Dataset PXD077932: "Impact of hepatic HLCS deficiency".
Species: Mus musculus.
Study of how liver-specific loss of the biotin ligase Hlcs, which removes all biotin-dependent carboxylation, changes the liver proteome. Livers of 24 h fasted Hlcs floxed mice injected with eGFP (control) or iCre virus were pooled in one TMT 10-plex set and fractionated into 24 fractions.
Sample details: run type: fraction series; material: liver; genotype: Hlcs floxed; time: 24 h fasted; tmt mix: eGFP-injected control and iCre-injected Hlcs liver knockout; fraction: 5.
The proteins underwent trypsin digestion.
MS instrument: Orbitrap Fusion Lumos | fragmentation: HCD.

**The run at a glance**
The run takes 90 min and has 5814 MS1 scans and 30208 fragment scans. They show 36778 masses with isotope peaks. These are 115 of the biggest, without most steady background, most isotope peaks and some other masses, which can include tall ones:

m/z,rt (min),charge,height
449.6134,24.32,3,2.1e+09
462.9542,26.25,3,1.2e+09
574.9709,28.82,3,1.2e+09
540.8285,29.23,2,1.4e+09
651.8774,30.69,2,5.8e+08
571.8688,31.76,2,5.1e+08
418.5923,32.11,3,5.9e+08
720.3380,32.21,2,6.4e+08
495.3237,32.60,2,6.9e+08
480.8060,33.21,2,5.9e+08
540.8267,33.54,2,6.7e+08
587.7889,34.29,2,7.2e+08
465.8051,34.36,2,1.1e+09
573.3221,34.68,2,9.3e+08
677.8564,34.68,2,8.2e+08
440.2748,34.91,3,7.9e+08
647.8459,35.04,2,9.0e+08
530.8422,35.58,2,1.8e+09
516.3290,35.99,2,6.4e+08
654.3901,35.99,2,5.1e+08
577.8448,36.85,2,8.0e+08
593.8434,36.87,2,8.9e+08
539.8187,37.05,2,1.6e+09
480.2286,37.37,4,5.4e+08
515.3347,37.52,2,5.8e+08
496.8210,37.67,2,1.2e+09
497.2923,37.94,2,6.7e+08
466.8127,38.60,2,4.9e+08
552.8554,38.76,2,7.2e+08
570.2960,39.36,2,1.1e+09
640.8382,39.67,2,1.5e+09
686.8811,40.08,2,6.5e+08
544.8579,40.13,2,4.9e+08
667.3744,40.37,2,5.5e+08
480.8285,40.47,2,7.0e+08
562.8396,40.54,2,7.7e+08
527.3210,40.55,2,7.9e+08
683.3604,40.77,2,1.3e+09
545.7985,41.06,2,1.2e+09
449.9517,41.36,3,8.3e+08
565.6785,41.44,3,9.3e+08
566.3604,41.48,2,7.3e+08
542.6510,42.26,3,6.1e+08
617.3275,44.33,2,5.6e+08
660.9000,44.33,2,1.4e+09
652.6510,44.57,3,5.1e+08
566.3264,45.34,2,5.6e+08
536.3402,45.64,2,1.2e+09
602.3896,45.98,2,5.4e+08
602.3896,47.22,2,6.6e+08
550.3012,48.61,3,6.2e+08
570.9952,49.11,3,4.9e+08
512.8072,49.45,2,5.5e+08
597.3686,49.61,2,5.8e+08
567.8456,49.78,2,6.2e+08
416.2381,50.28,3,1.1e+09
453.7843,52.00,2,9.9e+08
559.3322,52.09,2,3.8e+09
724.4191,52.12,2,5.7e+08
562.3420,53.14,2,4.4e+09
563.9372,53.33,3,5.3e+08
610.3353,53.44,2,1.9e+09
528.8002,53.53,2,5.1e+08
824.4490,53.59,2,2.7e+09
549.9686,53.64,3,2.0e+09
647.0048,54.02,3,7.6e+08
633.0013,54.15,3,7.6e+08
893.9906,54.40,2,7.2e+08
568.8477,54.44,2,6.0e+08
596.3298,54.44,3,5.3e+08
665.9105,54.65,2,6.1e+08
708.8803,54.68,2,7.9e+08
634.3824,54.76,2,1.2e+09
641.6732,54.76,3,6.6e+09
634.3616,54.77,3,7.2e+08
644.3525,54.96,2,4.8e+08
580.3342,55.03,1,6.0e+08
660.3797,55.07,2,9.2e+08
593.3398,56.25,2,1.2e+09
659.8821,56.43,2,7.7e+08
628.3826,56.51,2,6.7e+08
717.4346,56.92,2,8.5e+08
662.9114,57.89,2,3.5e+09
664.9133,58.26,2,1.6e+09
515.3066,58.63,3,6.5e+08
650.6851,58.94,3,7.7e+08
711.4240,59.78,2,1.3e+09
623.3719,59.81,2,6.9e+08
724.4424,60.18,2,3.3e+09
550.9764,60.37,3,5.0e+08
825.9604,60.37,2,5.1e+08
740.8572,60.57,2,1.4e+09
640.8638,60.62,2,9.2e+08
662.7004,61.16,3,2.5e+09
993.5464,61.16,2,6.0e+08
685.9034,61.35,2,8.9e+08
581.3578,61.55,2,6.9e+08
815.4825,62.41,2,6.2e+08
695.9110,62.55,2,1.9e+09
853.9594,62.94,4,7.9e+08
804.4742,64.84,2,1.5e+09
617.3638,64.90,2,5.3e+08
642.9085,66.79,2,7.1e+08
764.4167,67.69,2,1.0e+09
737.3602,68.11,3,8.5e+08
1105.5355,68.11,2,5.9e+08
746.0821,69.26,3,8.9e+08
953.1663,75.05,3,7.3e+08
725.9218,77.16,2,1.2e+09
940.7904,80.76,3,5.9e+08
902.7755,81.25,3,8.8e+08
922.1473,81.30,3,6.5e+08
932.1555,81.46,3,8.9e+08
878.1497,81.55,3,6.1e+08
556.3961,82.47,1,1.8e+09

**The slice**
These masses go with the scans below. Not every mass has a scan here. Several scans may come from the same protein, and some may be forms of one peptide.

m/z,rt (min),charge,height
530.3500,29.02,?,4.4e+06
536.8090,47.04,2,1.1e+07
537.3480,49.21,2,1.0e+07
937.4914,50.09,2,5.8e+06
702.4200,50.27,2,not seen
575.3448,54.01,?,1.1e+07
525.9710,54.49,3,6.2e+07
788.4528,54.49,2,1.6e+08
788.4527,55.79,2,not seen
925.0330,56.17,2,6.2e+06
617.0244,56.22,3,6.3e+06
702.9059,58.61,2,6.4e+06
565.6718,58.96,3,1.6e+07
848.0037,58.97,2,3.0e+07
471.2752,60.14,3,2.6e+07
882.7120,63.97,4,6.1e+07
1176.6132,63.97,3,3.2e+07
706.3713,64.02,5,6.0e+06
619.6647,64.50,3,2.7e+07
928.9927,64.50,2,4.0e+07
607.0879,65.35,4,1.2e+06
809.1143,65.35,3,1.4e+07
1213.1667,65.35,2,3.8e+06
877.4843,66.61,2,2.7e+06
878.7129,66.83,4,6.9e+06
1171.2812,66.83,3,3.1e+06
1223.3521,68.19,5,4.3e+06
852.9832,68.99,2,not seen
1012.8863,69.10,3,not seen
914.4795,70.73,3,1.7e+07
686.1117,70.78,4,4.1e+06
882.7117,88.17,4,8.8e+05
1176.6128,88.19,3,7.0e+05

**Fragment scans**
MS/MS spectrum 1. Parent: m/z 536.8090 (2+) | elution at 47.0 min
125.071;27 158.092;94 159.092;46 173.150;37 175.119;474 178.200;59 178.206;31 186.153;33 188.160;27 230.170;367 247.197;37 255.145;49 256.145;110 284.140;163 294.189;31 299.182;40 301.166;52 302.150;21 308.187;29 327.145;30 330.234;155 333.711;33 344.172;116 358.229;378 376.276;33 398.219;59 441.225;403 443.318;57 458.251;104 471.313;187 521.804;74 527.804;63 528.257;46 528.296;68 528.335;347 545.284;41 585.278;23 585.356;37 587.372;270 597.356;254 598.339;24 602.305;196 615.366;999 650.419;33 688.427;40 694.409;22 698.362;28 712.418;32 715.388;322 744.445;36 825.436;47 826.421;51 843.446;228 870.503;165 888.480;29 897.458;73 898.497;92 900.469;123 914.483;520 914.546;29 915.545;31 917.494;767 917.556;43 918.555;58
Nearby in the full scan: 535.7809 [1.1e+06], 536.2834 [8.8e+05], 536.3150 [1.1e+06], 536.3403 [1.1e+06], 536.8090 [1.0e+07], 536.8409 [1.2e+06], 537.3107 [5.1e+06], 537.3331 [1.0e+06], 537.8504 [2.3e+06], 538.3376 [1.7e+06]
Candidate: [TMT6plex]-QLGSPWR - 0.50; alternatively [TMT6plex]-QIGSPWR - 0.50
Identified fragments for the first candidate: y1 = 175.12 | y3 = 458.25 | y4 = 545.28 | y5 = 602.31 | y6 = 715.39 | b1 = 358.23 | b2 = 471.31 | b3 = 528.34 | b4 = 615.37 | b5 = 712.42 | b6 = 898.50 | y1-NH3 = 158.09 | y2-NH3 = 344.17 | y3-NH3 = 441.23 | y4-NH3 = 528.26 | y5-NH3 = 585.28 | y6-NH3 = 698.36 | b4-H2O = 597.36 | b4-NH3 = 598.34 | b5-H2O = 694.41 | a1 = 330.23 | a2 = 443.32 | a4 = 587.37 | a6 = 870.50 | precursor-H2O^2+ = 527.80 | precursor-NH3^2+ = 528.30 | PW-CO internal = 256.15 | PW internal = 284.14 | imm W = 159.09 | whole tag = 230.17

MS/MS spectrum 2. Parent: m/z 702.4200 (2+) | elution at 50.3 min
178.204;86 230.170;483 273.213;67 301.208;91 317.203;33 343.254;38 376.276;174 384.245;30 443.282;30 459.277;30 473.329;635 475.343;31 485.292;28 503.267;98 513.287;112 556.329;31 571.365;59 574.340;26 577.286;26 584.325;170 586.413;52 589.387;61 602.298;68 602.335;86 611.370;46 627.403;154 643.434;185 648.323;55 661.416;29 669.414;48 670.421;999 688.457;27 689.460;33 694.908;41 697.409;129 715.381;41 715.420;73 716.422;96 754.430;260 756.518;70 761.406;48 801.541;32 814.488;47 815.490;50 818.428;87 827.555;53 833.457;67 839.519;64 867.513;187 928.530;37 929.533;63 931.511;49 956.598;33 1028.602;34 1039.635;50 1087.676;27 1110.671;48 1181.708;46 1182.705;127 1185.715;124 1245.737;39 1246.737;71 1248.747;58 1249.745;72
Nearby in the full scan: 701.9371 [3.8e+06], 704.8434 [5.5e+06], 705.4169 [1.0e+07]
Candidate: [TMT6plex]-AM[Oxidation]EAIGLPK[TMT6plex] - 0.99
Identified fragments: y1 = 376.28 | y2 = 473.33 | y3 = 586.41 | y4 = 643.43 | y5 = 756.52 | y6 = 827.56 | y7 = 956.60 | b1 = 301.21 | b3 = 577.29 | b4 = 648.32 | b5 = 761.41 | b6 = 818.43 | b7 = 931.51 | y8-CH4SO = 1039.64 | b2-CH4SO = 384.25 | b3-CH4SO = 513.29 | b4-CH4SO = 584.33 | b5-CH4SO = 697.41 | b6-CH4SO = 754.43 | b7-CH4SO = 867.51 | a1 = 273.21 | precursor-CH4SO^2+ = 670.42 | whole tag = 230.17
Probable second peptide in the scan: [TMT6plex]-SGEVLVNVK[TMT6plex]/2 at m/z 701.94, with y2 = 475.34 | b3 = 503.27 | y3 = 589.39 | b4 = 602.34 | y4 = 688.46 | b5 = 715.42 | y5 = 801.54 | b6 = 814.49 | b7 = 928.53

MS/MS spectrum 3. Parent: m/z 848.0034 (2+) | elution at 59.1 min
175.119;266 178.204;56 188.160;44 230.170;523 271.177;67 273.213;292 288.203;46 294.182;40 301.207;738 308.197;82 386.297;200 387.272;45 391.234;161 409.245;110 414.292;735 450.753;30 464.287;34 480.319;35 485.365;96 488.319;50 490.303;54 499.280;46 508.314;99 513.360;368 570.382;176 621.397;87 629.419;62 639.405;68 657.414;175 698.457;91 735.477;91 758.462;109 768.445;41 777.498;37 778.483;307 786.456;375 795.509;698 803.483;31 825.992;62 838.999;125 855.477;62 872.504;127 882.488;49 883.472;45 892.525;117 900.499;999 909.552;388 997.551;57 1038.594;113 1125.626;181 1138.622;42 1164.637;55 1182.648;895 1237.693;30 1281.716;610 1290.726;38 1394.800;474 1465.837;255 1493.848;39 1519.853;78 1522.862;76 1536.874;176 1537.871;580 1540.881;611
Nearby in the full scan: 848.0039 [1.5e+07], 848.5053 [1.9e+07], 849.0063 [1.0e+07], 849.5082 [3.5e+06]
Candidate: [TMT6plex]-ALVGSENPPLTVIR - 0.99
Identified fragments: y1 = 175.12 | y2 = 288.20 | y3 = 387.27 | y4 = 488.32 | y6 = 698.46 | y7 = 795.51 | y8 = 909.55 | y9 = 1038.59 | y10 = 1125.63 | y11 = 1182.65 | y12 = 1281.72 | y13 = 1394.80 | b1 = 301.21 | b2 = 414.29 | b3 = 513.36 | b4 = 570.38 | b5 = 657.41 | b6 = 786.46 | b7 = 900.50 | b8 = 997.55 | y2-NH3 = 271.18 | y7-H2O = 777.50 | y7-NH3 = 778.48 | y8-NH3 = 892.53 | y11-H2O = 1164.64 | b5-H2O = 639.41 | b6-H2O = 768.45 | b7-H2O = 882.49 | b7-NH3 = 883.47 | b11-H2O = 1290.73 | a1 = 273.21 | a2 = 386.30 | a3 = 485.37 | a5 = 629.42 | a6 = 758.46 | a7 = 872.50 | precursor-H2O^2+ = 839.00 | PPL internal = 308.20 | PPLT internal = 409.25 | PPLTV internal = 508.31 | PPLTVI internal = 621.40 | whole tag = 230.17

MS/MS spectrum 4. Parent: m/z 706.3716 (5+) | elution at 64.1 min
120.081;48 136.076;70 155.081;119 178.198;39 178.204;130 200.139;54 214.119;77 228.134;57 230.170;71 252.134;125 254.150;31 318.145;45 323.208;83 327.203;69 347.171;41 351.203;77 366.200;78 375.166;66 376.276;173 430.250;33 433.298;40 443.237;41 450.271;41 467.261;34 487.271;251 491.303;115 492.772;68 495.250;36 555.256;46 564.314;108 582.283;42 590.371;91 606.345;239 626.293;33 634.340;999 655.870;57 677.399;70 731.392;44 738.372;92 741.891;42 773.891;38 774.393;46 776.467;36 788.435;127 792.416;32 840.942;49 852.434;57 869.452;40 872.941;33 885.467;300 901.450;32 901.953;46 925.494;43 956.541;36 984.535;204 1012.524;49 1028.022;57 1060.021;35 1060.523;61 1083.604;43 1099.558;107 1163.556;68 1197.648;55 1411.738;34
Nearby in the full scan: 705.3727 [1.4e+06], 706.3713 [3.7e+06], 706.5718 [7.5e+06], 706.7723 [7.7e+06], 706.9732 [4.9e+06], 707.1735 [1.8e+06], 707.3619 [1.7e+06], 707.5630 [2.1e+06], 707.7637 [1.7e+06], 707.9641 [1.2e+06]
Candidate: [TMT6plex]-EAGFPPGVVNIVPGYGPTAGAAISSHM[Oxidation]DVDK[TMT6plex] - 0.99
Identified fragments: y1 = 376.28 | y2 = 491.30 | y3 = 590.37 | y5 = 852.43 | y6^2+ = 495.25 | y8 = 1163.56 | y8^2+ = 582.28 | y12^2+ = 738.37 | y13^2+ = 773.89 | y15^2+ = 872.94 | y16^2+ = 901.45 | y19^2+ = 1060.02 | b2 = 430.25 | b3 = 487.27 | b4 = 634.34 | b5 = 731.39 | b7 = 885.47 | b8 = 984.54 | b9 = 1083.60 | b10 = 1197.65 | y5-CH4SO = 788.44 | y6-CH4SO = 925.49 | y7-CH4SO = 1012.52 | y8-CH4SO = 1099.56 | y12-CH4SO = 1411.74 | y13-CH4SO^2+ = 741.89 | y15-CH4SO^2+ = 840.94 | y16-CH4SO^2+ = 869.45 | y19-CH4SO^2+ = 1028.02 | a4 = 606.35 | a8 = 956.54 | PG internal = 155.08 | NI-CO internal = 200.14 | VN internal = 214.12 | NI internal = 228.13 | PPG internal = 252.13 | PGV internal = 254.15 | PGY internal = 318.15 | VNI internal = 327.20 | PPGV internal = 351.20 | PGYG internal = 375.17 | PPGVV internal = 450.27 | PGVVN internal = 467.26 | PPGVVN internal = 564.31 | imm F = 120.08 | imm Y = 136.08 | whole tag = 230.17 | y13^2+ isotope = 774.39 | y16^2+ isotope = 901.95 | y19^2+ isotope = 1060.52

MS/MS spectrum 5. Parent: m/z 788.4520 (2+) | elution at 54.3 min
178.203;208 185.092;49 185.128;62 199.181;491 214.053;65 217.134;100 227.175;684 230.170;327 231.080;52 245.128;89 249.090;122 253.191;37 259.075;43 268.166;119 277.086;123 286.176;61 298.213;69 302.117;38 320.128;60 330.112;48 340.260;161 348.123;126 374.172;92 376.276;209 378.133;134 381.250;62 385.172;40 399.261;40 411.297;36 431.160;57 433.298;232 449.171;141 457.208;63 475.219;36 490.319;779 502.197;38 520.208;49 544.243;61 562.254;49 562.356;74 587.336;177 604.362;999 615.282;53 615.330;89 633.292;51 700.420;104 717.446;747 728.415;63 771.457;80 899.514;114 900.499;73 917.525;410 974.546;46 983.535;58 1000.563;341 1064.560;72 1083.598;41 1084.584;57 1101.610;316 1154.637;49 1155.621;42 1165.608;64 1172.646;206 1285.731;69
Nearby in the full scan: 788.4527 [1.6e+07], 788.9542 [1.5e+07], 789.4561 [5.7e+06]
Candidate: LLLATM[Oxidation]EALNGGK[TMT6plex] - 0.99
Identified fragments: y1 = 376.28 | y2 = 433.30 | y3 = 490.32 | y4 = 604.36 | y5 = 717.45 | y7 = 917.53 | y8 = 1064.56 | y9 = 1165.61 | b2 = 227.18 | b3 = 340.26 | b4 = 411.30 | y4-NH3 = 587.34 | y5-NH3 = 700.42 | y6-NH3 = 771.46 | y7-H2O = 899.51 | y7-NH3 = 900.50 | y8-CH4SO = 1000.56 | y9-CH4SO = 1101.61 | y10-CH4SO = 1172.65 | y11-CH4SO = 1285.73 | a2 = 199.18 | LA internal = 185.13 | TM[Oxidation]-H2O internal = 231.08 | TM[Oxidation] internal = 249.09 | M[Oxidation]E-H2O internal = 259.08 | LAT-H2O internal = 268.17 | M[Oxidation]E internal = 277.09 | LAT internal = 286.18 | LLA internal = 298.21 | ATM[Oxidation]-H2O internal = 302.12 | ATM[Oxidation] internal = 320.13 | M[Oxidation]EA-H2O internal = 330.11 | M[Oxidation]EA internal = 348.12 | TM[Oxidation]E internal = 378.13 | LLAT internal = 399.26 | ATM[Oxidation]E internal = 449.17 | whole tag = 230.17

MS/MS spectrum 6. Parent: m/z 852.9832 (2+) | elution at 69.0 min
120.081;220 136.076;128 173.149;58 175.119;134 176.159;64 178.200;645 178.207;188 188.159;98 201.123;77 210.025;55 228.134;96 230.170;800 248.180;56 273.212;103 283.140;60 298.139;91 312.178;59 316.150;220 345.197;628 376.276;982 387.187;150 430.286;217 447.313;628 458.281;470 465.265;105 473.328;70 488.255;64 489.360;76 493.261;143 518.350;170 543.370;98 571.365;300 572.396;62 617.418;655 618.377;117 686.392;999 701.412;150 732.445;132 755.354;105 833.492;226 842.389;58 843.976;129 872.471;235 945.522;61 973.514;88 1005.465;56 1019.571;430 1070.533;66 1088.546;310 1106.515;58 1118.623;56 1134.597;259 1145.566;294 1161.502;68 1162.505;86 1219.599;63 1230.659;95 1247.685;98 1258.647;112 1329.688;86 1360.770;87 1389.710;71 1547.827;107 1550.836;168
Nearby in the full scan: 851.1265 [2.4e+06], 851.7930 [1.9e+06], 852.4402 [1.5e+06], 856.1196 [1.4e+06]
Candidate: [TMT6plex]-DLIDWTDGIAK[TMT6plex] - 0.99
Identified fragments: y1 = 376.28 | y2 = 447.31 | y4 = 617.42 | y5 = 732.45 | y6 = 833.49 | y7 = 1019.57 | y8 = 1134.60 | y9 = 1247.69 | y10 = 1360.77 | b1 = 345.20 | b2 = 458.28 | b3 = 571.37 | b4 = 686.39 | b5 = 872.47 | b6 = 973.51 | b7 = 1088.55 | b8 = 1145.57 | b9 = 1258.65 | b10 = 1329.69 | y9-NH3 = 1230.66 | b7-H2O = 1070.53 | a2 = 430.29 | a3 = 543.37 | a6 = 945.52 | precursor-H2O^2+ = 843.98 | TDGI internal = 387.19 | whole tag = 230.17

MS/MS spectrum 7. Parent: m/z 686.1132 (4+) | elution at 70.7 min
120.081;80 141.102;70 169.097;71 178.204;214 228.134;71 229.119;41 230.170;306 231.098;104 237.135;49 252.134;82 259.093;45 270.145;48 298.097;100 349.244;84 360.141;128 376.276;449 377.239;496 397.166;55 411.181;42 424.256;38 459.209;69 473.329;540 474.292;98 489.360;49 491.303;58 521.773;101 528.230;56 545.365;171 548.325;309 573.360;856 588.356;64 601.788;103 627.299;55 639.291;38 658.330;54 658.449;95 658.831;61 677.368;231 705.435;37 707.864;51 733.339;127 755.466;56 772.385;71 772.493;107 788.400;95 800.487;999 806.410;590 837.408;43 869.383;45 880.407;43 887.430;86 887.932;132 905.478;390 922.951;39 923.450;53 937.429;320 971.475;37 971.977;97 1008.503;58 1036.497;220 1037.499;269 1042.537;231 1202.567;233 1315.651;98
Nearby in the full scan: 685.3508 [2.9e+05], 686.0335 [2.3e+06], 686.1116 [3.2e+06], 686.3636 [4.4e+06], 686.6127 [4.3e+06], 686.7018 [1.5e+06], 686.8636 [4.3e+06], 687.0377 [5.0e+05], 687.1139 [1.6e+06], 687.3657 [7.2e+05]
Candidate: [TMT6plex]-FPVLNPATEEVIC[Carbamidomethyl]HVEEGDK[TMT6plex] - 0.99
Identified fragments: y1 = 376.28 | y2 = 491.30 | y3 = 548.33 | y4 = 677.37 | y5 = 806.41 | y6 = 905.48 | y7 = 1042.54 | y7^2+ = 521.77 | y8 = 1202.57 | y8^2+ = 601.79 | y9 = 1315.65 | y9^2+ = 658.33 | y10^2+ = 707.86 | y11^2+ = 772.39 | y13^2+ = 887.43 | y14^2+ = 922.95 | y15^2+ = 971.48 | b1 = 377.24 | b2 = 474.29 | b3 = 573.36 | b5 = 800.49 | y5-H2O = 788.40 | a1 = 349.24 | a3 = 545.37 | a5 = 772.49 | PA-CO internal = 141.10 | PA internal = 169.10 | LN internal = 228.13 | EV internal = 229.12 | TE internal = 231.10 | HV internal = 237.14 | PAT-H2O internal = 252.13 | EE internal = 259.09 | PAT internal = 270.15 | C[Carbamidomethyl]H internal = 298.10 | TEE internal = 360.14 | C[Carbamidomethyl]HV internal = 397.17 | IC[Carbamidomethyl]H internal = 411.18 | PVLN internal = 424.26 | TEEV internal = 459.21 | PATEE internal = 528.23 | PATEEV internal = 627.30 | imm F = 120.08 | whole tag = 230.17 | y9^2+ isotope = 658.83 | y13^2+ isotope = 887.93 | y14^2+ isotope = 923.45

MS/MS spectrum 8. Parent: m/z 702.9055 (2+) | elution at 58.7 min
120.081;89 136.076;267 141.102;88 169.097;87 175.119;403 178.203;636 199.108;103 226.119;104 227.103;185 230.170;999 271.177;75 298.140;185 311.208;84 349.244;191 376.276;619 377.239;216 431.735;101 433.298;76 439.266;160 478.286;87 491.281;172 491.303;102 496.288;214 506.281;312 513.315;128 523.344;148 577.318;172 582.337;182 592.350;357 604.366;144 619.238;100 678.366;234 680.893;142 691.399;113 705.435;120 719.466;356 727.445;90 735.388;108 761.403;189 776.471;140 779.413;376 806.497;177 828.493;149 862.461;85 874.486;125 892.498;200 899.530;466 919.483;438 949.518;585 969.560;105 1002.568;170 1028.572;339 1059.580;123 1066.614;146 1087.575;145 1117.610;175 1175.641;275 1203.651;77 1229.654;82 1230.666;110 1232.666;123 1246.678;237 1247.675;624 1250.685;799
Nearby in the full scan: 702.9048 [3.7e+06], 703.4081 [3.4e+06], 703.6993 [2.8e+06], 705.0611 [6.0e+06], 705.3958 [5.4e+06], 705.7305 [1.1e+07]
Candidate: [TMT6plex]-FEATTLGPALR - 0.99
Identified fragments: y1 = 175.12 | y5 = 513.32 | y7 = 727.45 | y8 = 828.49 | y9 = 899.53 | y10 = 1028.57 | b1 = 377.24 | b2 = 506.28 | b3 = 577.32 | b4 = 678.37 | b5 = 779.41 | b6 = 892.50 | b7 = 949.52 | b9 = 1117.61 | y2-NH3 = 271.18 | y4-NH3 = 439.27 | y5-NH3 = 496.29 | b5-H2O = 761.40 | b6-H2O = 874.49 | a1 = 349.24 | a2 = 478.29 | GPA internal = 226.12 | imm F = 120.08 | whole tag = 230.17

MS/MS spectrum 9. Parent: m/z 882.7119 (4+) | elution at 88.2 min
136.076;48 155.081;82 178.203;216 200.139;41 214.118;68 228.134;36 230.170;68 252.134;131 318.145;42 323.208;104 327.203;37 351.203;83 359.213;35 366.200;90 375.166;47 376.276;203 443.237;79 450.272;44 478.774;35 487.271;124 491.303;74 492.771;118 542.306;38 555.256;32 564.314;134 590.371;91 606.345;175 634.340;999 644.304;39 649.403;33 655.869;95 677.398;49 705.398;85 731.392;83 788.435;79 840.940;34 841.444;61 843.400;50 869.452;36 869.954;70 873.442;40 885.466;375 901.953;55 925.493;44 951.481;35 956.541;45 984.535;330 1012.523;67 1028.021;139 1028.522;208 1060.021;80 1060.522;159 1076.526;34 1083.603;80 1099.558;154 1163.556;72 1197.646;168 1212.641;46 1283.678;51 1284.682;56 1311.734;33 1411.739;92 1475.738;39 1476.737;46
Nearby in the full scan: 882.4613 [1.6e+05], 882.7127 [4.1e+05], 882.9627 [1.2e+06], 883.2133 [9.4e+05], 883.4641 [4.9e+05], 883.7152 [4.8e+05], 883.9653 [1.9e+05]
Same neutral mass as scan 4, at another charge, but 24 min later. Recurring here: that scan's b8, b9, b10, y1, y2, y3, y8 and y19^2+.
Candidate: [TMT6plex]-EAGFPPGVVNIVPGYGPTAGAAISSHM[Oxidation]DVDK[TMT6plex] - 0.99
Identified fragments: y1 = 376.28 | y2 = 491.30 | y3 = 590.37 | y4 = 705.40 | y7 = 1076.53 | y8 = 1163.56 | y12 = 1475.74 | y19^2+ = 1060.02 | b1 = 359.21 | b3 = 487.27 | b4 = 634.34 | b5 = 731.39 | b7 = 885.47 | b8 = 984.54 | b9 = 1083.60 | b10 = 1197.65 | y5-CH4SO = 788.44 | y6-CH4SO = 925.49 | y7-CH4SO = 1012.52 | y8-CH4SO = 1099.56 | y9-CH4SO = 1212.64 | y10-CH4SO = 1283.68 | y12-CH4SO = 1411.74 | y19-CH4SO^2+ = 1028.02 | a4 = 606.35 | a8 = 956.54 | PG internal = 155.08 | NI-CO internal = 200.14 | VN internal = 214.12 | NI internal = 228.13 | PPG internal = 252.13 | PGY internal = 318.15 | VNI internal = 327.20 | PPGV internal = 351.20 | PGYG internal = 375.17 | PPGVV internal = 450.27 | PPGVVN internal = 564.31 | imm Y = 136.08 | whole tag = 230.17 | y19-CH4SO^2+ isotope = 1028.52 | y19^2+ isotope = 1060.52 | y10-CH4SO isotope = 1284.68 | y12 isotope = 1476.74

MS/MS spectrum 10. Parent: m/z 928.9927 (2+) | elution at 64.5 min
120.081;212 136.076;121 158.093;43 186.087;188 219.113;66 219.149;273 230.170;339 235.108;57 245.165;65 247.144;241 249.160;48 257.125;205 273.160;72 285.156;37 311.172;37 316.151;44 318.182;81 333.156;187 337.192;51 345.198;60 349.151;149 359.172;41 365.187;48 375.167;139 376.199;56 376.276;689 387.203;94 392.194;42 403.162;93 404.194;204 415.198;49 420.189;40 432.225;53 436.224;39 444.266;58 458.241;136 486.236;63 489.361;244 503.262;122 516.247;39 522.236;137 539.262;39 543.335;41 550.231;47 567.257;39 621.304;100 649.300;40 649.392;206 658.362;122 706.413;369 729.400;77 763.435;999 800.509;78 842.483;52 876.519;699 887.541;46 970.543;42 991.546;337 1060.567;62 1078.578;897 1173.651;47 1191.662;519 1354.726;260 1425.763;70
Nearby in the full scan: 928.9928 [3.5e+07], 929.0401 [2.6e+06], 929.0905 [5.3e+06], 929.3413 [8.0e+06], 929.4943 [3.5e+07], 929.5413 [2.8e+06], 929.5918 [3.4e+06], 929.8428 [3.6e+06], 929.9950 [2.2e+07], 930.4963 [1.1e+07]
Candidate: VFANAYLSDLGGC[Carbamidomethyl]IK[TMT6plex] - 0.99
Identified fragments: y1 = 376.28 | y2 = 489.36 | y3 = 649.39 | y4 = 706.41 | y5 = 763.44 | y6 = 876.52 | y7 = 991.55 | y8 = 1078.58 | y9 = 1191.66 | y10 = 1354.73 | y11 = 1425.76 | b2 = 247.14 | b3 = 318.18 | b4 = 432.23 | b5 = 503.26 | y8-H2O = 1060.57 | y9-H2O = 1173.65 | b4-NH3 = 415.20 | b5-NH3 = 486.24 | b6-NH3 = 649.30 | a2 = 219.15 | AN-CO internal = 158.09 | AN internal = 186.09 | FA internal = 219.11 | AY internal = 235.11 | ANA internal = 257.13 | LSD internal = 316.15 | FAN internal = 333.16 | NAY internal = 349.15 | FANA internal = 404.19 | ANAY internal = 420.19 | imm F = 120.08 | imm Y = 136.08 | whole tag = 230.17

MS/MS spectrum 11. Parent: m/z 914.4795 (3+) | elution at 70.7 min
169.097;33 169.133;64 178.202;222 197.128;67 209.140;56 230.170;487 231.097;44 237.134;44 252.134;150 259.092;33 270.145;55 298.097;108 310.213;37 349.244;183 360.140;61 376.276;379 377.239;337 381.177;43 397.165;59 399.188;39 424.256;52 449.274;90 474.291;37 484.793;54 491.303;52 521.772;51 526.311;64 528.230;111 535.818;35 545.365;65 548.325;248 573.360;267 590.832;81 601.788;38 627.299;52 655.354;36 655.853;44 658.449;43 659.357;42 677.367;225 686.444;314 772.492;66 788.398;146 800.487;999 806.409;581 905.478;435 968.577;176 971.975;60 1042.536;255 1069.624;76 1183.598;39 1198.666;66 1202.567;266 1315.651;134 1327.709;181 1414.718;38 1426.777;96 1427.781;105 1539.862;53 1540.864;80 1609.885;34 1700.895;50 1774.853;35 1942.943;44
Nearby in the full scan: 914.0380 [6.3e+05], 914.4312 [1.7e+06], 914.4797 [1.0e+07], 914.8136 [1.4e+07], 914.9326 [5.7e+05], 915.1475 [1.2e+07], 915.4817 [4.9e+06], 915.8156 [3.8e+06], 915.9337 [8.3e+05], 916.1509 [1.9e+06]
The same neutral mass as scan 7, at another charge and at about the same time. Recurring here: that scan's y4, y5, y6, y7, y7^2+, y8, y8^2+ and y9.
Candidate: [TMT6plex]-FPVLNPATEEVIC[Carbamidomethyl]HVEEGDK[TMT6plex] - 0.99
Identified fragments: y1 = 376.28 | y2 = 491.30 | y3 = 548.33 | y4 = 677.37 | y5 = 806.41 | y6 = 905.48 | y7 = 1042.54 | y7^2+ = 521.77 | y8 = 1202.57 | y8^2+ = 601.79 | y9 = 1315.65 | y10 = 1414.72 | b1 = 377.24 | b2 = 474.29 | b3 = 573.36 | b4 = 686.44 | b5 = 800.49 | b7 = 968.58 | b8 = 1069.62 | b9 = 1198.67 | b10 = 1327.71 | b11 = 1426.78 | b12 = 1539.86 | y4-H2O = 659.36 | y5-H2O = 788.40 | a1 = 349.24 | a3 = 545.37 | a4 = 658.45 | a5 = 772.49 | PA internal = 169.10 | PV-CO internal = 169.13 | PV internal = 197.13 | HV-CO internal = 209.14 | TE internal = 231.10 | HV internal = 237.13 | PAT-H2O internal = 252.13 | EE internal = 259.09 | PAT internal = 270.15 | C[Carbamidomethyl]H internal = 298.10 | PVL internal = 310.21 | TEE internal = 360.14 | C[Carbamidomethyl]HV internal = 397.17 | PATE internal = 399.19 | PVLN internal = 424.26 | PATEE internal = 528.23 | PATEEV internal = 627.30 | whole tag = 230.17 | b11 isotope = 1427.78 | b12 isotope = 1540.86

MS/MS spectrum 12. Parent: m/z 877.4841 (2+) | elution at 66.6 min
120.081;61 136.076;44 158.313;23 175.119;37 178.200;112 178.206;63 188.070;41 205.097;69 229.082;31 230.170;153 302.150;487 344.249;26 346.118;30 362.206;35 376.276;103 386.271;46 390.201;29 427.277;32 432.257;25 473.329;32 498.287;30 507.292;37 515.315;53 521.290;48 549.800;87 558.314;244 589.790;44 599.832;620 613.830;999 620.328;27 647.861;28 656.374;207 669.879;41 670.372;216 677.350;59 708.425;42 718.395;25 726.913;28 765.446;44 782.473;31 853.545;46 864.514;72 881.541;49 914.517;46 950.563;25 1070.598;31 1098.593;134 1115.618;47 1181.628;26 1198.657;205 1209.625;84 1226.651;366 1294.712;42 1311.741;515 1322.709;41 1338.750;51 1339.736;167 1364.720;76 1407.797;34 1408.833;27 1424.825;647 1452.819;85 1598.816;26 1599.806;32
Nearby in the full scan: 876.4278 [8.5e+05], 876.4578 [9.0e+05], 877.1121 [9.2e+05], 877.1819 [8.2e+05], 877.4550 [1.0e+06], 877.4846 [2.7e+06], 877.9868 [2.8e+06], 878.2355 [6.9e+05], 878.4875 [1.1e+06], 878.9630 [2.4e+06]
Candidate: [TMT6plex]-REPIGVC[Carbamidomethyl]GQIIPW - 0.99
Identified fragments: y1 = 205.10 | y2 = 302.15 | y5 = 656.37 | b1 = 386.27 | b2 = 515.32 | b5 = 782.47 | b6 = 881.54 | b7^2+ = 521.29 | b8 = 1098.59 | b8^2+ = 549.80 | b9 = 1226.65 | b9^2+ = 613.83 | b10 = 1339.74 | b10^2+ = 670.37 | b11 = 1452.82 | b11^2+ = 726.91 | b2-NH3 = 498.29 | b4-NH3 = 708.43 | b5-NH3 = 765.45 | b6-NH3 = 864.51 | b9-NH3 = 1209.63 | b10-NH3 = 1322.71 | b11-NH3^2+ = 718.40 | a6 = 853.55 | a8 = 1070.60 | a9 = 1198.66 | a10 = 1311.74 | a11 = 1424.83 | C[Carbamidomethyl]GQ internal = 346.12 | whole tag = 230.17

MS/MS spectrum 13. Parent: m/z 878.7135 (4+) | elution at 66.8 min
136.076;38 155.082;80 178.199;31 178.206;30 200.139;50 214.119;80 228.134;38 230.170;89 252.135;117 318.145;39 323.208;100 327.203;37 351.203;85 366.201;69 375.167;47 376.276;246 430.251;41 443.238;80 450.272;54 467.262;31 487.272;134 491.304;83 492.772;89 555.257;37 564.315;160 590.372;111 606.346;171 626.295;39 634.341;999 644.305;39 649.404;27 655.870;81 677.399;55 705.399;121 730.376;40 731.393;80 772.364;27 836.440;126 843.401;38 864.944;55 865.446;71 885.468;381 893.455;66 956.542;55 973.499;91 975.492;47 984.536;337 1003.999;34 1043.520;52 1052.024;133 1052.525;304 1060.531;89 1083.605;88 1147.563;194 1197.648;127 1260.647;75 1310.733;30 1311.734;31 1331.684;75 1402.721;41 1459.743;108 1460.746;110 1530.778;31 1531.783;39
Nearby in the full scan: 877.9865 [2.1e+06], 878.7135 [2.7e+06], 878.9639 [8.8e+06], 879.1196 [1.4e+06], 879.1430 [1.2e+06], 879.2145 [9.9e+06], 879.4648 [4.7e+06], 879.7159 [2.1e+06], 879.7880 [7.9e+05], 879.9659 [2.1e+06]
Relative to scan 9, the neutral mass is about 15.99 Da lighter. Recurring here: that scan's b7, b8, b9, b10, y1, y2, y3 and y4. Shifted by that mass, divided by the ion's charge: that scan's y7 to 1060.53, y8 to 1147.56, y12 to 1459.74, y19^2+ to 1052.02.
Candidate: [TMT6plex]-EAGFPPGVVNIVPGYGPTAGAAISSHMDVDK[TMT6plex] - 0.99
Identified fragments: y1 = 376.28 | y2 = 491.30 | y3 = 590.37 | y4 = 705.40 | y5 = 836.44 | y6 = 973.50 | y7 = 1060.53 | y8 = 1147.56 | y9 = 1260.65 | y10 = 1331.68 | y11 = 1402.72 | y12 = 1459.74 | y12^2+ = 730.38 | y13 = 1530.78 | y15^2+ = 864.94 | y16^2+ = 893.46 | y19^2+ = 1052.02 | b2 = 430.25 | b3 = 487.27 | b4 = 634.34 | b5 = 731.39 | b7 = 885.47 | b8 = 984.54 | b9 = 1083.61 | b10 = 1197.65 | b11 = 1310.73 | a4 = 606.35 | a8 = 956.54 | PG internal = 155.08 | NI-CO internal = 200.14 | VN internal = 214.12 | NI internal = 228.13 | PPG internal = 252.14 | PGY internal = 318.15 | VNI internal = 327.20 | PPGV internal = 351.20 | PGYG internal = 375.17 | PPGVV internal = 450.27 | PGVVN internal = 467.26 | PPGVVN internal = 564.32 | imm Y = 136.08 | whole tag = 230.17 | y15^2+ isotope = 865.45 | y19^2+ isotope = 1052.53 | b11 isotope = 1311.73 | y12 isotope = 1460.75 | y13 isotope = 1531.78

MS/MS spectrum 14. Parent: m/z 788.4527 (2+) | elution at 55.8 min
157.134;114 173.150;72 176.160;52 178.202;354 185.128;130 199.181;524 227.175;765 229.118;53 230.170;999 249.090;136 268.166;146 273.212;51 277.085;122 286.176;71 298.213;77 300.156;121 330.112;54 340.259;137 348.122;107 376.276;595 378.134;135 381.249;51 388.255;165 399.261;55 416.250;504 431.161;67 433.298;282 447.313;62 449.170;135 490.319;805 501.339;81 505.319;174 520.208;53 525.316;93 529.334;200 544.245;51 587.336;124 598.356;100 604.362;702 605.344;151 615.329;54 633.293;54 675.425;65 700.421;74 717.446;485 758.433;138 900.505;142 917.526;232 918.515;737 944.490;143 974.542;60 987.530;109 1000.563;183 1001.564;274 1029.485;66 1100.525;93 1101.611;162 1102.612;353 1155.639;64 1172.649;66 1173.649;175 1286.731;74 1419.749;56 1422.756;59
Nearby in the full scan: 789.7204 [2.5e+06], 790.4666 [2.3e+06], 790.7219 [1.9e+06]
Same precursor as scan 5. Recurring here: that scan's b2, b3, y1, y2, y3, y4, y5 and y7.
Candidate: LLLATM[Oxidation]EALNGGK[TMT6plex] - 0.99
Identified fragments: y1 = 376.28 | y2 = 433.30 | y3 = 490.32 | y4 = 604.36 | y5 = 717.45 | y7 = 917.53 | b2 = 227.18 | b3 = 340.26 | y4-NH3 = 587.34 | y5-NH3 = 700.42 | y7-NH3 = 900.51 | y8-CH4SO = 1000.56 | y9-CH4SO = 1101.61 | y10-CH4SO = 1172.65 | a2 = 199.18 | LAT-H2O internal = 268.17 | LAT internal = 286.18 | LLA internal = 298.21 | M[Oxidation]EA-H2O internal = 330.11 | M[Oxidation]EA internal = 348.12 | TM[Oxidation]E internal = 378.13 | LLAT internal = 399.26 | ATM[Oxidation]E internal = 449.17 | whole tag = 230.17

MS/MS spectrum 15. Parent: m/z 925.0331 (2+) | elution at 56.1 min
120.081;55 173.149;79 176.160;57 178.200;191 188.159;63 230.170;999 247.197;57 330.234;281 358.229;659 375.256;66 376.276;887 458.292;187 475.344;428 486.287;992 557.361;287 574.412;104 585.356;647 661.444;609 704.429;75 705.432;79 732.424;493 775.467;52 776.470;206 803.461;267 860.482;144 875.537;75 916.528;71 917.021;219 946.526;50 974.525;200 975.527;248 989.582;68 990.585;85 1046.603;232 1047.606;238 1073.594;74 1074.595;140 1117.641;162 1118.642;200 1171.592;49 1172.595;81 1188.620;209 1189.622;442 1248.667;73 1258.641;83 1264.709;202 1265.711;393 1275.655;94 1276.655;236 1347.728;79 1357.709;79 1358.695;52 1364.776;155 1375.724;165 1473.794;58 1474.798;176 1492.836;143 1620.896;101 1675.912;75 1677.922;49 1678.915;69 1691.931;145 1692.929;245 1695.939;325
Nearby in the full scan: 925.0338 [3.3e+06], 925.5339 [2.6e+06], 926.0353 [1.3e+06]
Candidate: [TMT6plex]-QQVFAGNVDSVVK[TMT6plex] - 0.99
Identified fragments: y1 = 376.28 | y2 = 475.34 | y3 = 574.41 | y4 = 661.44 | y5 = 776.47 | y6 = 875.54 | y7 = 989.58 | y8 = 1046.60 | y9 = 1117.64 | y10 = 1264.71 | b1 = 358.23 | b2 = 486.29 | b3 = 585.36 | b4 = 732.42 | b5 = 803.46 | b6 = 860.48 | b7 = 974.53 | b8 = 1073.59 | b9 = 1188.62 | b10 = 1275.66 | b12 = 1473.79 | y12-NH3 = 1474.80 | b9-NH3 = 1171.59 | a1 = 330.23 | a2 = 458.29 | a3 = 557.36 | a4 = 704.43 | a5 = 775.47 | a7 = 946.53 | imm F = 120.08 | whole tag = 230.17 | y8 isotope = 1047.61 | y9 isotope = 1118.64

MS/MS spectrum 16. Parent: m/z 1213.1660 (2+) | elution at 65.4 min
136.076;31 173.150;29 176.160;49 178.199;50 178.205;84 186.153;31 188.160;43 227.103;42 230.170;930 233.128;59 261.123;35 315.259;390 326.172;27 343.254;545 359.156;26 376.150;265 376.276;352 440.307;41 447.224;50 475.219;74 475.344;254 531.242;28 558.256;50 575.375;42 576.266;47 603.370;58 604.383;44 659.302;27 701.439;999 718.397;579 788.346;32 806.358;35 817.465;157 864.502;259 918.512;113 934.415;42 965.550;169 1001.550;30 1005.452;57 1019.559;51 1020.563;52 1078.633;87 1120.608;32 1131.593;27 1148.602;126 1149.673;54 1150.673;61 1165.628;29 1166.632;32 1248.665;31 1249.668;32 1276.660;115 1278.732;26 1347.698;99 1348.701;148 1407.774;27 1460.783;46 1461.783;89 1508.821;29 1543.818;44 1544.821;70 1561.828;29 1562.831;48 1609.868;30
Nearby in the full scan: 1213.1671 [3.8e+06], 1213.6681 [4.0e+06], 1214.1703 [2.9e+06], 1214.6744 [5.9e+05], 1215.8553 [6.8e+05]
Candidate: [TMT6plex]-LPYDVTTEQALTYPEVK[TMT6plex] - 0.99
Identified fragments: y1 = 376.28 | y2 = 475.34 | y3 = 604.38 | y4 = 701.44 | y5 = 864.50 | y6 = 965.55 | y7 = 1078.63 | y8 = 1149.67 | b1 = 343.25 | b2 = 440.31 | b3 = 603.37 | b4 = 718.40 | b5 = 817.47 | b6 = 918.51 | b7 = 1019.56 | b8 = 1148.60 | b9 = 1276.66 | b10 = 1347.70 | b11 = 1460.78 | b12 = 1561.83 | b7-H2O = 1001.55 | b12-H2O = 1543.82 | a1 = 315.26 | a3 = 575.38 | a8 = 1120.61 | a9 = 1248.67 | PE internal = 227.10 | PY-CO internal = 233.13 | PY internal = 261.12 | PEV internal = 326.17 | TEQ internal = 359.16 | PYD internal = 376.15 | PYDV internal = 475.22 | PYDVT internal = 576.27 | imm Y = 136.08 | whole tag = 230.17 | b7 isotope = 1020.56 | y8 isotope = 1150.67 | a9 isotope = 1249.67 | b10 isotope = 1348.70 | b12-H2O isotope = 1544.82 | b12 isotope = 1562.83

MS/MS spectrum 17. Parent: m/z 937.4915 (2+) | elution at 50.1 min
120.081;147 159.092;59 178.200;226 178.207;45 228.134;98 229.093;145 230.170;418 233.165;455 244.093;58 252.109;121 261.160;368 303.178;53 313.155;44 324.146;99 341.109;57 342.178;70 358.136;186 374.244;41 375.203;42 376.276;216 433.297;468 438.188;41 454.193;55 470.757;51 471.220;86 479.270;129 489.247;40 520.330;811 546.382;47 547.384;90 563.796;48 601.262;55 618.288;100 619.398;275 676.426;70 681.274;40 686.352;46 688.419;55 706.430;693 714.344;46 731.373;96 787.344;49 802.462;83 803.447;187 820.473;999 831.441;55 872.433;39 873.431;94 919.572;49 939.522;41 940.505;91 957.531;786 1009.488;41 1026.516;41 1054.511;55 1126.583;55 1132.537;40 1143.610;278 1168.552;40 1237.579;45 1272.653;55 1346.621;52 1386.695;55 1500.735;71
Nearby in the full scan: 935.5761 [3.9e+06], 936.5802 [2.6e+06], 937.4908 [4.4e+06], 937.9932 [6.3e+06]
Candidate: IFINNEWHNSVSGK[TMT6plex] - 0.99
Identified fragments: y1 = 376.28 | y2 = 433.30 | y3 = 520.33 | y4 = 619.40 | y5 = 706.43 | y6 = 820.47 | y7 = 957.53 | y7^2+ = 479.27 | y8 = 1143.61 | y9 = 1272.65 | y10 = 1386.70 | y11 = 1500.74 | b2 = 261.16 | b3 = 374.24 | b6 = 731.37 | b8 = 1054.51 | b9 = 1168.55 | y5-H2O = 688.42 | y6-H2O = 802.46 | y6-NH3 = 803.45 | y7-H2O = 939.52 | y7-NH3 = 940.51 | y7-NH3^2+ = 470.76 | y8-NH3 = 1126.58 | y8-NH3^2+ = 563.80 | y13-NH3^2+ = 872.43 | b6-NH3 = 714.34 | b10-H2O = 1237.58 | a2 = 233.17 | a8 = 1026.52 | IN internal = 228.13 | NN internal = 229.09 | NE internal = 244.09 | HN internal = 252.11 | WH internal = 324.15 | INN internal = 342.18 | NNE internal = 358.14 | FIN internal = 375.20 | WHN internal = 438.19 | INNE internal = 471.22 | FINN internal = 489.25 | imm F = 120.08 | imm W = 159.09 | whole tag = 230.17

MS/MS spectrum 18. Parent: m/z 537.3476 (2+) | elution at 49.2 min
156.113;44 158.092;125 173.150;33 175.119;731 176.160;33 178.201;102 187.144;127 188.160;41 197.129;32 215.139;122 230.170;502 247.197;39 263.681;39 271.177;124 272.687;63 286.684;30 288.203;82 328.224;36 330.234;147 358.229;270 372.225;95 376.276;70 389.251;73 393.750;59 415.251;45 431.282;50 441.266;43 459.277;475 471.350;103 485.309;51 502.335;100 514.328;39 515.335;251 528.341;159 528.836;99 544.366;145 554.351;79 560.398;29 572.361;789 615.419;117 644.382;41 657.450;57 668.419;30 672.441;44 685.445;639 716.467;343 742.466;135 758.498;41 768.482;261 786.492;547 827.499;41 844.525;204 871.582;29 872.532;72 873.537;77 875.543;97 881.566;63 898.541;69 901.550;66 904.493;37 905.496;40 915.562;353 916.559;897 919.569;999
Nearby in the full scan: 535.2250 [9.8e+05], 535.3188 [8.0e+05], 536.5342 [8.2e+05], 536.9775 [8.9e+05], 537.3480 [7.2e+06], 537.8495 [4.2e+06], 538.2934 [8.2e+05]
Candidate: [TMT6plex]-QTIITLR - 0.99
Identified fragments: y1 = 175.12 | y2 = 288.20 | y3 = 389.25 | y4 = 502.34 | y5 = 615.42 | y6 = 716.47 | b1 = 358.23 | b2 = 459.28 | b3 = 572.36 | b4 = 685.45 | b5 = 786.49 | y1-NH3 = 158.09 | y2-NH3 = 271.18 | y3-NH3 = 372.23 | y4-NH3 = 485.31 | b2-H2O = 441.27 | b3-H2O = 554.35 | b4-NH3 = 668.42 | b5-H2O = 768.48 | b6-H2O = 881.57 | a1 = 330.23 | a2 = 431.28 | a3 = 544.37 | a4 = 657.45 | a5 = 758.50 | precursor-H2O^2+ = 528.34 | precursor-NH3^2+ = 528.84 | TI-CO internal = 187.14 | TI-H2O internal = 197.13 | TI internal = 215.14 | TII internal = 328.22 | whole tag = 230.17

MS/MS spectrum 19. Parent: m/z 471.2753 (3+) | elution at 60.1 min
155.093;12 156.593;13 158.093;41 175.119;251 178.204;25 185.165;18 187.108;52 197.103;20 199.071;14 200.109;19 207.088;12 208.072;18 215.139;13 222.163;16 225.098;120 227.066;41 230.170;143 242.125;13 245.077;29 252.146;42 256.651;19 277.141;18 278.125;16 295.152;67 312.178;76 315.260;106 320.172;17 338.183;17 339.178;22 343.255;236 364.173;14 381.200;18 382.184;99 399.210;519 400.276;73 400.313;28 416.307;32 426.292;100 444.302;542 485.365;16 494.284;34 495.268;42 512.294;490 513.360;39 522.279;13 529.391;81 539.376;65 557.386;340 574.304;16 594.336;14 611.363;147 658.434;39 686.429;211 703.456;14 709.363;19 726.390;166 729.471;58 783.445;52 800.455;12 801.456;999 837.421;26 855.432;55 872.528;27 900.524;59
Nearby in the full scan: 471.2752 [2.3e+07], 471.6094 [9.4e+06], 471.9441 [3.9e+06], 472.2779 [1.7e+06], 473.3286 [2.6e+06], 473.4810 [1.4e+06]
Candidate: [TMT6plex]-ITLEDVISHR - 0.99
Identified fragments: y1 = 175.12 | y2 = 312.18 | y2^2+ = 156.59 | y3 = 399.21 | y3^2+ = 200.11 | y4 = 512.29 | y4^2+ = 256.65 | y5 = 611.36 | y6 = 726.39 | y7 = 855.43 | b1 = 343.26 | b2 = 444.30 | b3 = 557.39 | b4 = 686.43 | b5 = 801.46 | b6 = 900.52 | y1-NH3 = 158.09 | y2-NH3 = 295.15 | y3-H2O = 381.20 | y3-NH3 = 382.18 | y4-H2O = 494.28 | y4-NH3 = 495.27 | y5-NH3 = 594.34 | y6-NH3 = 709.36 | y7-H2O = 837.42 | b2-H2O = 426.29 | b3-H2O = 539.38 | b5-H2O = 783.45 | a1 = 315.26 | a2 = 416.31 | a3 = 529.39 | a4 = 658.43 | a6 = 872.53 | SH-CO internal = 197.10 | SH-H2O internal = 207.09 | TL internal = 215.14 | SH internal = 225.10 | ED-H2O internal = 227.07 | ED internal = 245.08 | ISH-H2O internal = 320.17 | ISH internal = 338.18 | whole tag = 230.17

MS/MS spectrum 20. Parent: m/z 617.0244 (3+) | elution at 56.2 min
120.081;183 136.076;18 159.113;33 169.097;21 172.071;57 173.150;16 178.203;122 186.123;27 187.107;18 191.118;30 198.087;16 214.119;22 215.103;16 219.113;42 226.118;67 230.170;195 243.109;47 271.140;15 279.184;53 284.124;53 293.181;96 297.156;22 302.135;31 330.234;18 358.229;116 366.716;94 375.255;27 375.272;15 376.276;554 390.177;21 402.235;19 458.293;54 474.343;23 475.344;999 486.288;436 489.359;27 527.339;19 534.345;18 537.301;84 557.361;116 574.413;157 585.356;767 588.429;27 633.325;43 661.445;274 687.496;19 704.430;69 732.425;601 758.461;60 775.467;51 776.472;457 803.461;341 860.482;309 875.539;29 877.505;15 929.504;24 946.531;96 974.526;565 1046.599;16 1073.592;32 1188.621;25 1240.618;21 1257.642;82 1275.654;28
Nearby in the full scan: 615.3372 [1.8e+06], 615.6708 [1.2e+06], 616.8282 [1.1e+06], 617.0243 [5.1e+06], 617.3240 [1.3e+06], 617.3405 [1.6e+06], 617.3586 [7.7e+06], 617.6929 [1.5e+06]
Same neutral mass as scan 15, in a different charge state and at about the same time. The peaks in common include scan 15's b10, y1, y2, y3, y4, y5, y6 and y8.
Candidate: [TMT6plex]-QQVFAGNVDSVVK[TMT6plex] - 0.99
Identified fragments: y1 = 376.28 | y2 = 475.34 | y3 = 574.41 | y4 = 661.45 | y5 = 776.47 | y6 = 875.54 | y8 = 1046.60 | b1 = 358.23 | b2 = 486.29 | b3 = 585.36 | b4 = 732.43 | b5 = 803.46 | b6 = 860.48 | b7 = 974.53 | b8 = 1073.59 | b9 = 1188.62 | b10 = 1275.65 | y5-H2O = 758.46 | b10-H2O = 1257.64 | a1 = 330.23 | a2 = 458.29 | a3 = 557.36 | a4 = 704.43 | a5 = 775.47 | a7 = 946.53 | SV-CO internal = 159.11 | SV-H2O internal = 169.10 | GN internal = 172.07 | NV-CO internal = 186.12 | SV internal = 187.11 | FA-CO internal = 191.12 | NV internal = 214.12 | VD internal = 215.10 | FA internal = 219.11 | AGN internal = 243.11 | GNV internal = 271.14 | VDS-H2O internal = 284.12 | VDS internal = 302.14 | FAGN internal = 390.18 | imm F = 120.08 | whole tag = 230.17

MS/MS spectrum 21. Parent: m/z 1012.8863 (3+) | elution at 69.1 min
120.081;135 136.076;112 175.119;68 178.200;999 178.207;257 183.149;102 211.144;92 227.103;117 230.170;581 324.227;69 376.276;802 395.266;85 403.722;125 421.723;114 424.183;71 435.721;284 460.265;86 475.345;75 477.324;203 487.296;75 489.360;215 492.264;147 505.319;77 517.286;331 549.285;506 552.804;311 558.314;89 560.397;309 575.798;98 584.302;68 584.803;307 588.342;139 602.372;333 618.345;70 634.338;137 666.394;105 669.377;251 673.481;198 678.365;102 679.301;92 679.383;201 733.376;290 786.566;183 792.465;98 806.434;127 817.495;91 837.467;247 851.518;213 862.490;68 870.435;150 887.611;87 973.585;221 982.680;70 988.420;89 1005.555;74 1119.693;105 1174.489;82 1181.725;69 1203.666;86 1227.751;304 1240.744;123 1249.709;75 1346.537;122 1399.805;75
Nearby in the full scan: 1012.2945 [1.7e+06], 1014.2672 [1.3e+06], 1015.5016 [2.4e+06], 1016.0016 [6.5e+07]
Candidate: [TMT6plex]-M[Oxidation]AAVDHINAVLQEGDPENTLLALK[TMT6plex] - 0.99
Identified fragments: y1 = 376.28 | y2 = 489.36 | y3 = 560.40 | y4 = 673.48 | y5 = 786.57 | y6 = 887.61 | y9 = 1227.75 | y11 = 1399.81 | b4 = 618.35 | b5 = 733.38 | b6 = 870.44 | b6^2+ = 435.72 | b7^2+ = 492.26 | b8^2+ = 549.29 | b9^2+ = 584.80 | b10^2+ = 634.34 | b5-CH4SO = 669.38 | b6-CH4SO = 806.43 | b9-H2O^2+ = 575.80 | b10-CH4SO = 1203.67 | whole tag = 230.17

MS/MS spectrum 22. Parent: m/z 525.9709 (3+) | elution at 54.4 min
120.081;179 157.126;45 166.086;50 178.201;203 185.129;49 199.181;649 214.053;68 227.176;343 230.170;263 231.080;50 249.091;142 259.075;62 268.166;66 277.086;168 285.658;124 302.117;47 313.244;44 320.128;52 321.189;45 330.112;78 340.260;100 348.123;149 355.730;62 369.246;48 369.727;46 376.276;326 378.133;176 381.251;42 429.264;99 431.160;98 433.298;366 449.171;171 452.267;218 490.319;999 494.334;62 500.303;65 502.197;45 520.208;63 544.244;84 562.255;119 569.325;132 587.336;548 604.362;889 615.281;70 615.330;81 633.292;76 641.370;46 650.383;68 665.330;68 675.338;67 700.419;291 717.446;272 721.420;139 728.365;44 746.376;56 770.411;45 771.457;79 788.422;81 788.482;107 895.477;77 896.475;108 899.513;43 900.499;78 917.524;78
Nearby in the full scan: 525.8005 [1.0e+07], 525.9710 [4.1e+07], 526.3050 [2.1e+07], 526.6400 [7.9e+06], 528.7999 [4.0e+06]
The same neutral mass as scan 14, at another charge. The peaks in common include that scan's b2, b3, y1, y2, y3, y4, y5 and y7.
Candidate: LLLATM[Oxidation]EALNGGK[TMT6plex] - 0.99
Identified fragments: y1 = 376.28 | y2 = 433.30 | y3 = 490.32 | y4 = 604.36 | y5 = 717.45 | y6 = 788.48 | y7 = 917.52 | b2 = 227.18 | b3 = 340.26 | b7 = 788.42 | y4-NH3 = 587.34 | y5-NH3 = 700.42 | y6-NH3 = 771.46 | y7-H2O = 899.51 | y7-NH3 = 900.50 | b5-H2O = 494.33 | b6-H2O = 641.37 | b7-H2O = 770.41 | a2 = 199.18 | LA internal = 185.13 | TM[Oxidation]-H2O internal = 231.08 | TM[Oxidation] internal = 249.09 | M[Oxidation]E-H2O internal = 259.08 | M[Oxidation]E internal = 277.09 | ATM[Oxidation]-H2O internal = 302.12 | ATM[Oxidation] internal = 320.13 | M[Oxidation]EA-H2O internal = 330.11 | M[Oxidation]EA internal = 348.12 | TM[Oxidation]E internal = 378.13 | ATM[Oxidation]E internal = 449.17 | whole tag = 230.17

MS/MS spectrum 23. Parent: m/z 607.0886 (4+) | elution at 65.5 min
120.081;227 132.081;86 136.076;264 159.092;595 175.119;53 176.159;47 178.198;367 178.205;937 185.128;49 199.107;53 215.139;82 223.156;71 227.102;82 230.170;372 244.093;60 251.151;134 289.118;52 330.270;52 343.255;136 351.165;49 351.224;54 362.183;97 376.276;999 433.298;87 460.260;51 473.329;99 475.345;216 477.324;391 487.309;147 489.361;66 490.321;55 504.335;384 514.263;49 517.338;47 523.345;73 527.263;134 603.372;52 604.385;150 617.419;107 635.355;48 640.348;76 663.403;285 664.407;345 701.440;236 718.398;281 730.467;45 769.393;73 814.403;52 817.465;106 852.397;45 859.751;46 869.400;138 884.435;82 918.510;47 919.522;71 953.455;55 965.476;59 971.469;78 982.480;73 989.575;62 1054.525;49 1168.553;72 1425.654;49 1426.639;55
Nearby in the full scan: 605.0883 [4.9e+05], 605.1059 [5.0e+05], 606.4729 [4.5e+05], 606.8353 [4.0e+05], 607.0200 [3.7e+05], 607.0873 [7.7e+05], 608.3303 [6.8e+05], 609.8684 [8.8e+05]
Same neutral mass as scan 16, at another charge and at about the same time. Recurring here: that scan's b3, b4, b5, b6, y1, y2, y3 and y4.
Candidate: [TMT6plex]-LPYDVTTEQALTYPEVK[TMT6plex] - 0.99
Identified fragments: y1 = 376.28 | y2 = 475.35 | y3 = 604.39 | y4 = 701.44 | y4^2+ = 351.22 | b1 = 343.26 | b3 = 603.37 | b4 = 718.40 | b5 = 817.47 | b6 = 918.51 | imm Y = 136.08 | whole tag = 230.17

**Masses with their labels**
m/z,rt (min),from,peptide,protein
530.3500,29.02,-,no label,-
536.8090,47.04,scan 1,[TMT6plex]-QLGSPWR (I or L uncertain),Aldh1a1 (or a close relative)
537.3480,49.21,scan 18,[TMT6plex]-QTIITLR,Iqgap2
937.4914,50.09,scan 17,IFINNEWHNSVSGK[TMT6plex],Aldh1a1
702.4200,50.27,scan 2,[TMT6plex]-AM[Oxidation]EAIGLPK[TMT6plex],Iqgap2
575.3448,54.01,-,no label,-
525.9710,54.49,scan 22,LLLATM[Oxidation]EALNGGK[TMT6plex],Aldh1a1
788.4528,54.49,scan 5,LLLATM[Oxidation]EALNGGK[TMT6plex],Aldh1a1
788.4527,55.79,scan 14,LLLATM[Oxidation]EALNGGK[TMT6plex],Aldh1a1
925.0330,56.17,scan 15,[TMT6plex]-QQVFAGNVDSVVK[TMT6plex],Iqgap2
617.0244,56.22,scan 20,[TMT6plex]-QQVFAGNVDSVVK[TMT6plex],Iqgap2
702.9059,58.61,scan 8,[TMT6plex]-FEATTLGPALR,Iqgap2
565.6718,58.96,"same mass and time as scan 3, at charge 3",[TMT6plex]-ALVGSENPPLTVIR,Iqgap2
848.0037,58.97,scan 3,[TMT6plex]-ALVGSENPPLTVIR,Iqgap2
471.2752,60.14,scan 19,[TMT6plex]-ITLEDVISHR,Iqgap2
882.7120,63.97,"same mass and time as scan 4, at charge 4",[TMT6plex]-EAGFPPGVVNIVPGYGPTAGAAISSHM[Oxidation]DVDK[TMT6plex],Aldh1a1
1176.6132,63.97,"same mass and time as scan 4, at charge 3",[TMT6plex]-EAGFPPGVVNIVPGYGPTAGAAISSHM[Oxidation]DVDK[TMT6plex],Aldh1a1
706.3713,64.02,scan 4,[TMT6plex]-EAGFPPGVVNIVPGYGPTAGAAISSHM[Oxidation]DVDK[TMT6plex],Aldh1a1
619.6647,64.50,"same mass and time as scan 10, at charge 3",VFANAYLSDLGGC[Carbamidomethyl]IK[TMT6plex],Aldh1a1
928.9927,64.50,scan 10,VFANAYLSDLGGC[Carbamidomethyl]IK[TMT6plex],Aldh1a1
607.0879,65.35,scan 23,[TMT6plex]-LPYDVTTEQALTYPEVK[TMT6plex],Iqgap2
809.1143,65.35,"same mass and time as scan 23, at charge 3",[TMT6plex]-LPYDVTTEQALTYPEVK[TMT6plex],Iqgap2
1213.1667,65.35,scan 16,[TMT6plex]-LPYDVTTEQALTYPEVK[TMT6plex],Iqgap2
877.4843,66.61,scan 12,[TMT6plex]-REPIGVC[Carbamidomethyl]GQIIPW,Aldh1a1 (or a close relative)
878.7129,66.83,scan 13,[TMT6plex]-EAGFPPGVVNIVPGYGPTAGAAISSHMDVDK[TMT6plex],Aldh1a1
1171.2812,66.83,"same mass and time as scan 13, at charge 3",[TMT6plex]-EAGFPPGVVNIVPGYGPTAGAAISSHMDVDK[TMT6plex],Aldh1a1
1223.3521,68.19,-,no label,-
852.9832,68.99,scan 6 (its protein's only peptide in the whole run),[TMT6plex]-DLIDWTDGIAK[TMT6plex],Rabgef1 (rests on one peptide)
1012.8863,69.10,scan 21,[TMT6plex]-M[Oxidation]AAVDHINAVLQEGDPENTLLALK[TMT6plex],Iqgap2
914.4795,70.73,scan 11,[TMT6plex]-FPVLNPATEEVIC[Carbamidomethyl]HVEEGDK[TMT6plex],Aldh1a1 (or a close relative)
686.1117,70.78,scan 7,[TMT6plex]-FPVLNPATEEVIC[Carbamidomethyl]HVEEGDK[TMT6plex],Aldh1a1 (or a close relative)
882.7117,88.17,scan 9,[TMT6plex]-EAGFPPGVVNIVPGYGPTAGAAISSHM[Oxidation]DVDK[TMT6plex],Aldh1a1
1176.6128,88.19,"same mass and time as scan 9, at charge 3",[TMT6plex]-EAGFPPGVVNIVPGYGPTAGAAISSHM[Oxidation]DVDK[TMT6plex],Aldh1a1

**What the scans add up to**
- Scans 1, 4, 5, 7, 9, 10, 11, 12, 13, 14, 17 and 22: 7 peptides of Aldehyde dehydrogenase 1A1 (Aldh1a1, P24549). These scans cover residues 23-36, 38-57, 72-78, 101-128, 157-169 and 211-241 of its 501 residues. 3 of the peptides could also come from a close relative.
- Scans 2, 3, 8, 15, 16, 18, 19, 20, 21 and 23: 8 peptides of Ras GTPase-activating-like protein IQGAP2 (Iqgap2, Q3UQ44). These scans cover residues 119-127, 232-238, 304-327, 667-677, 714-726, 772-785, 840-849 and 1025-1041 of its 1575 residues.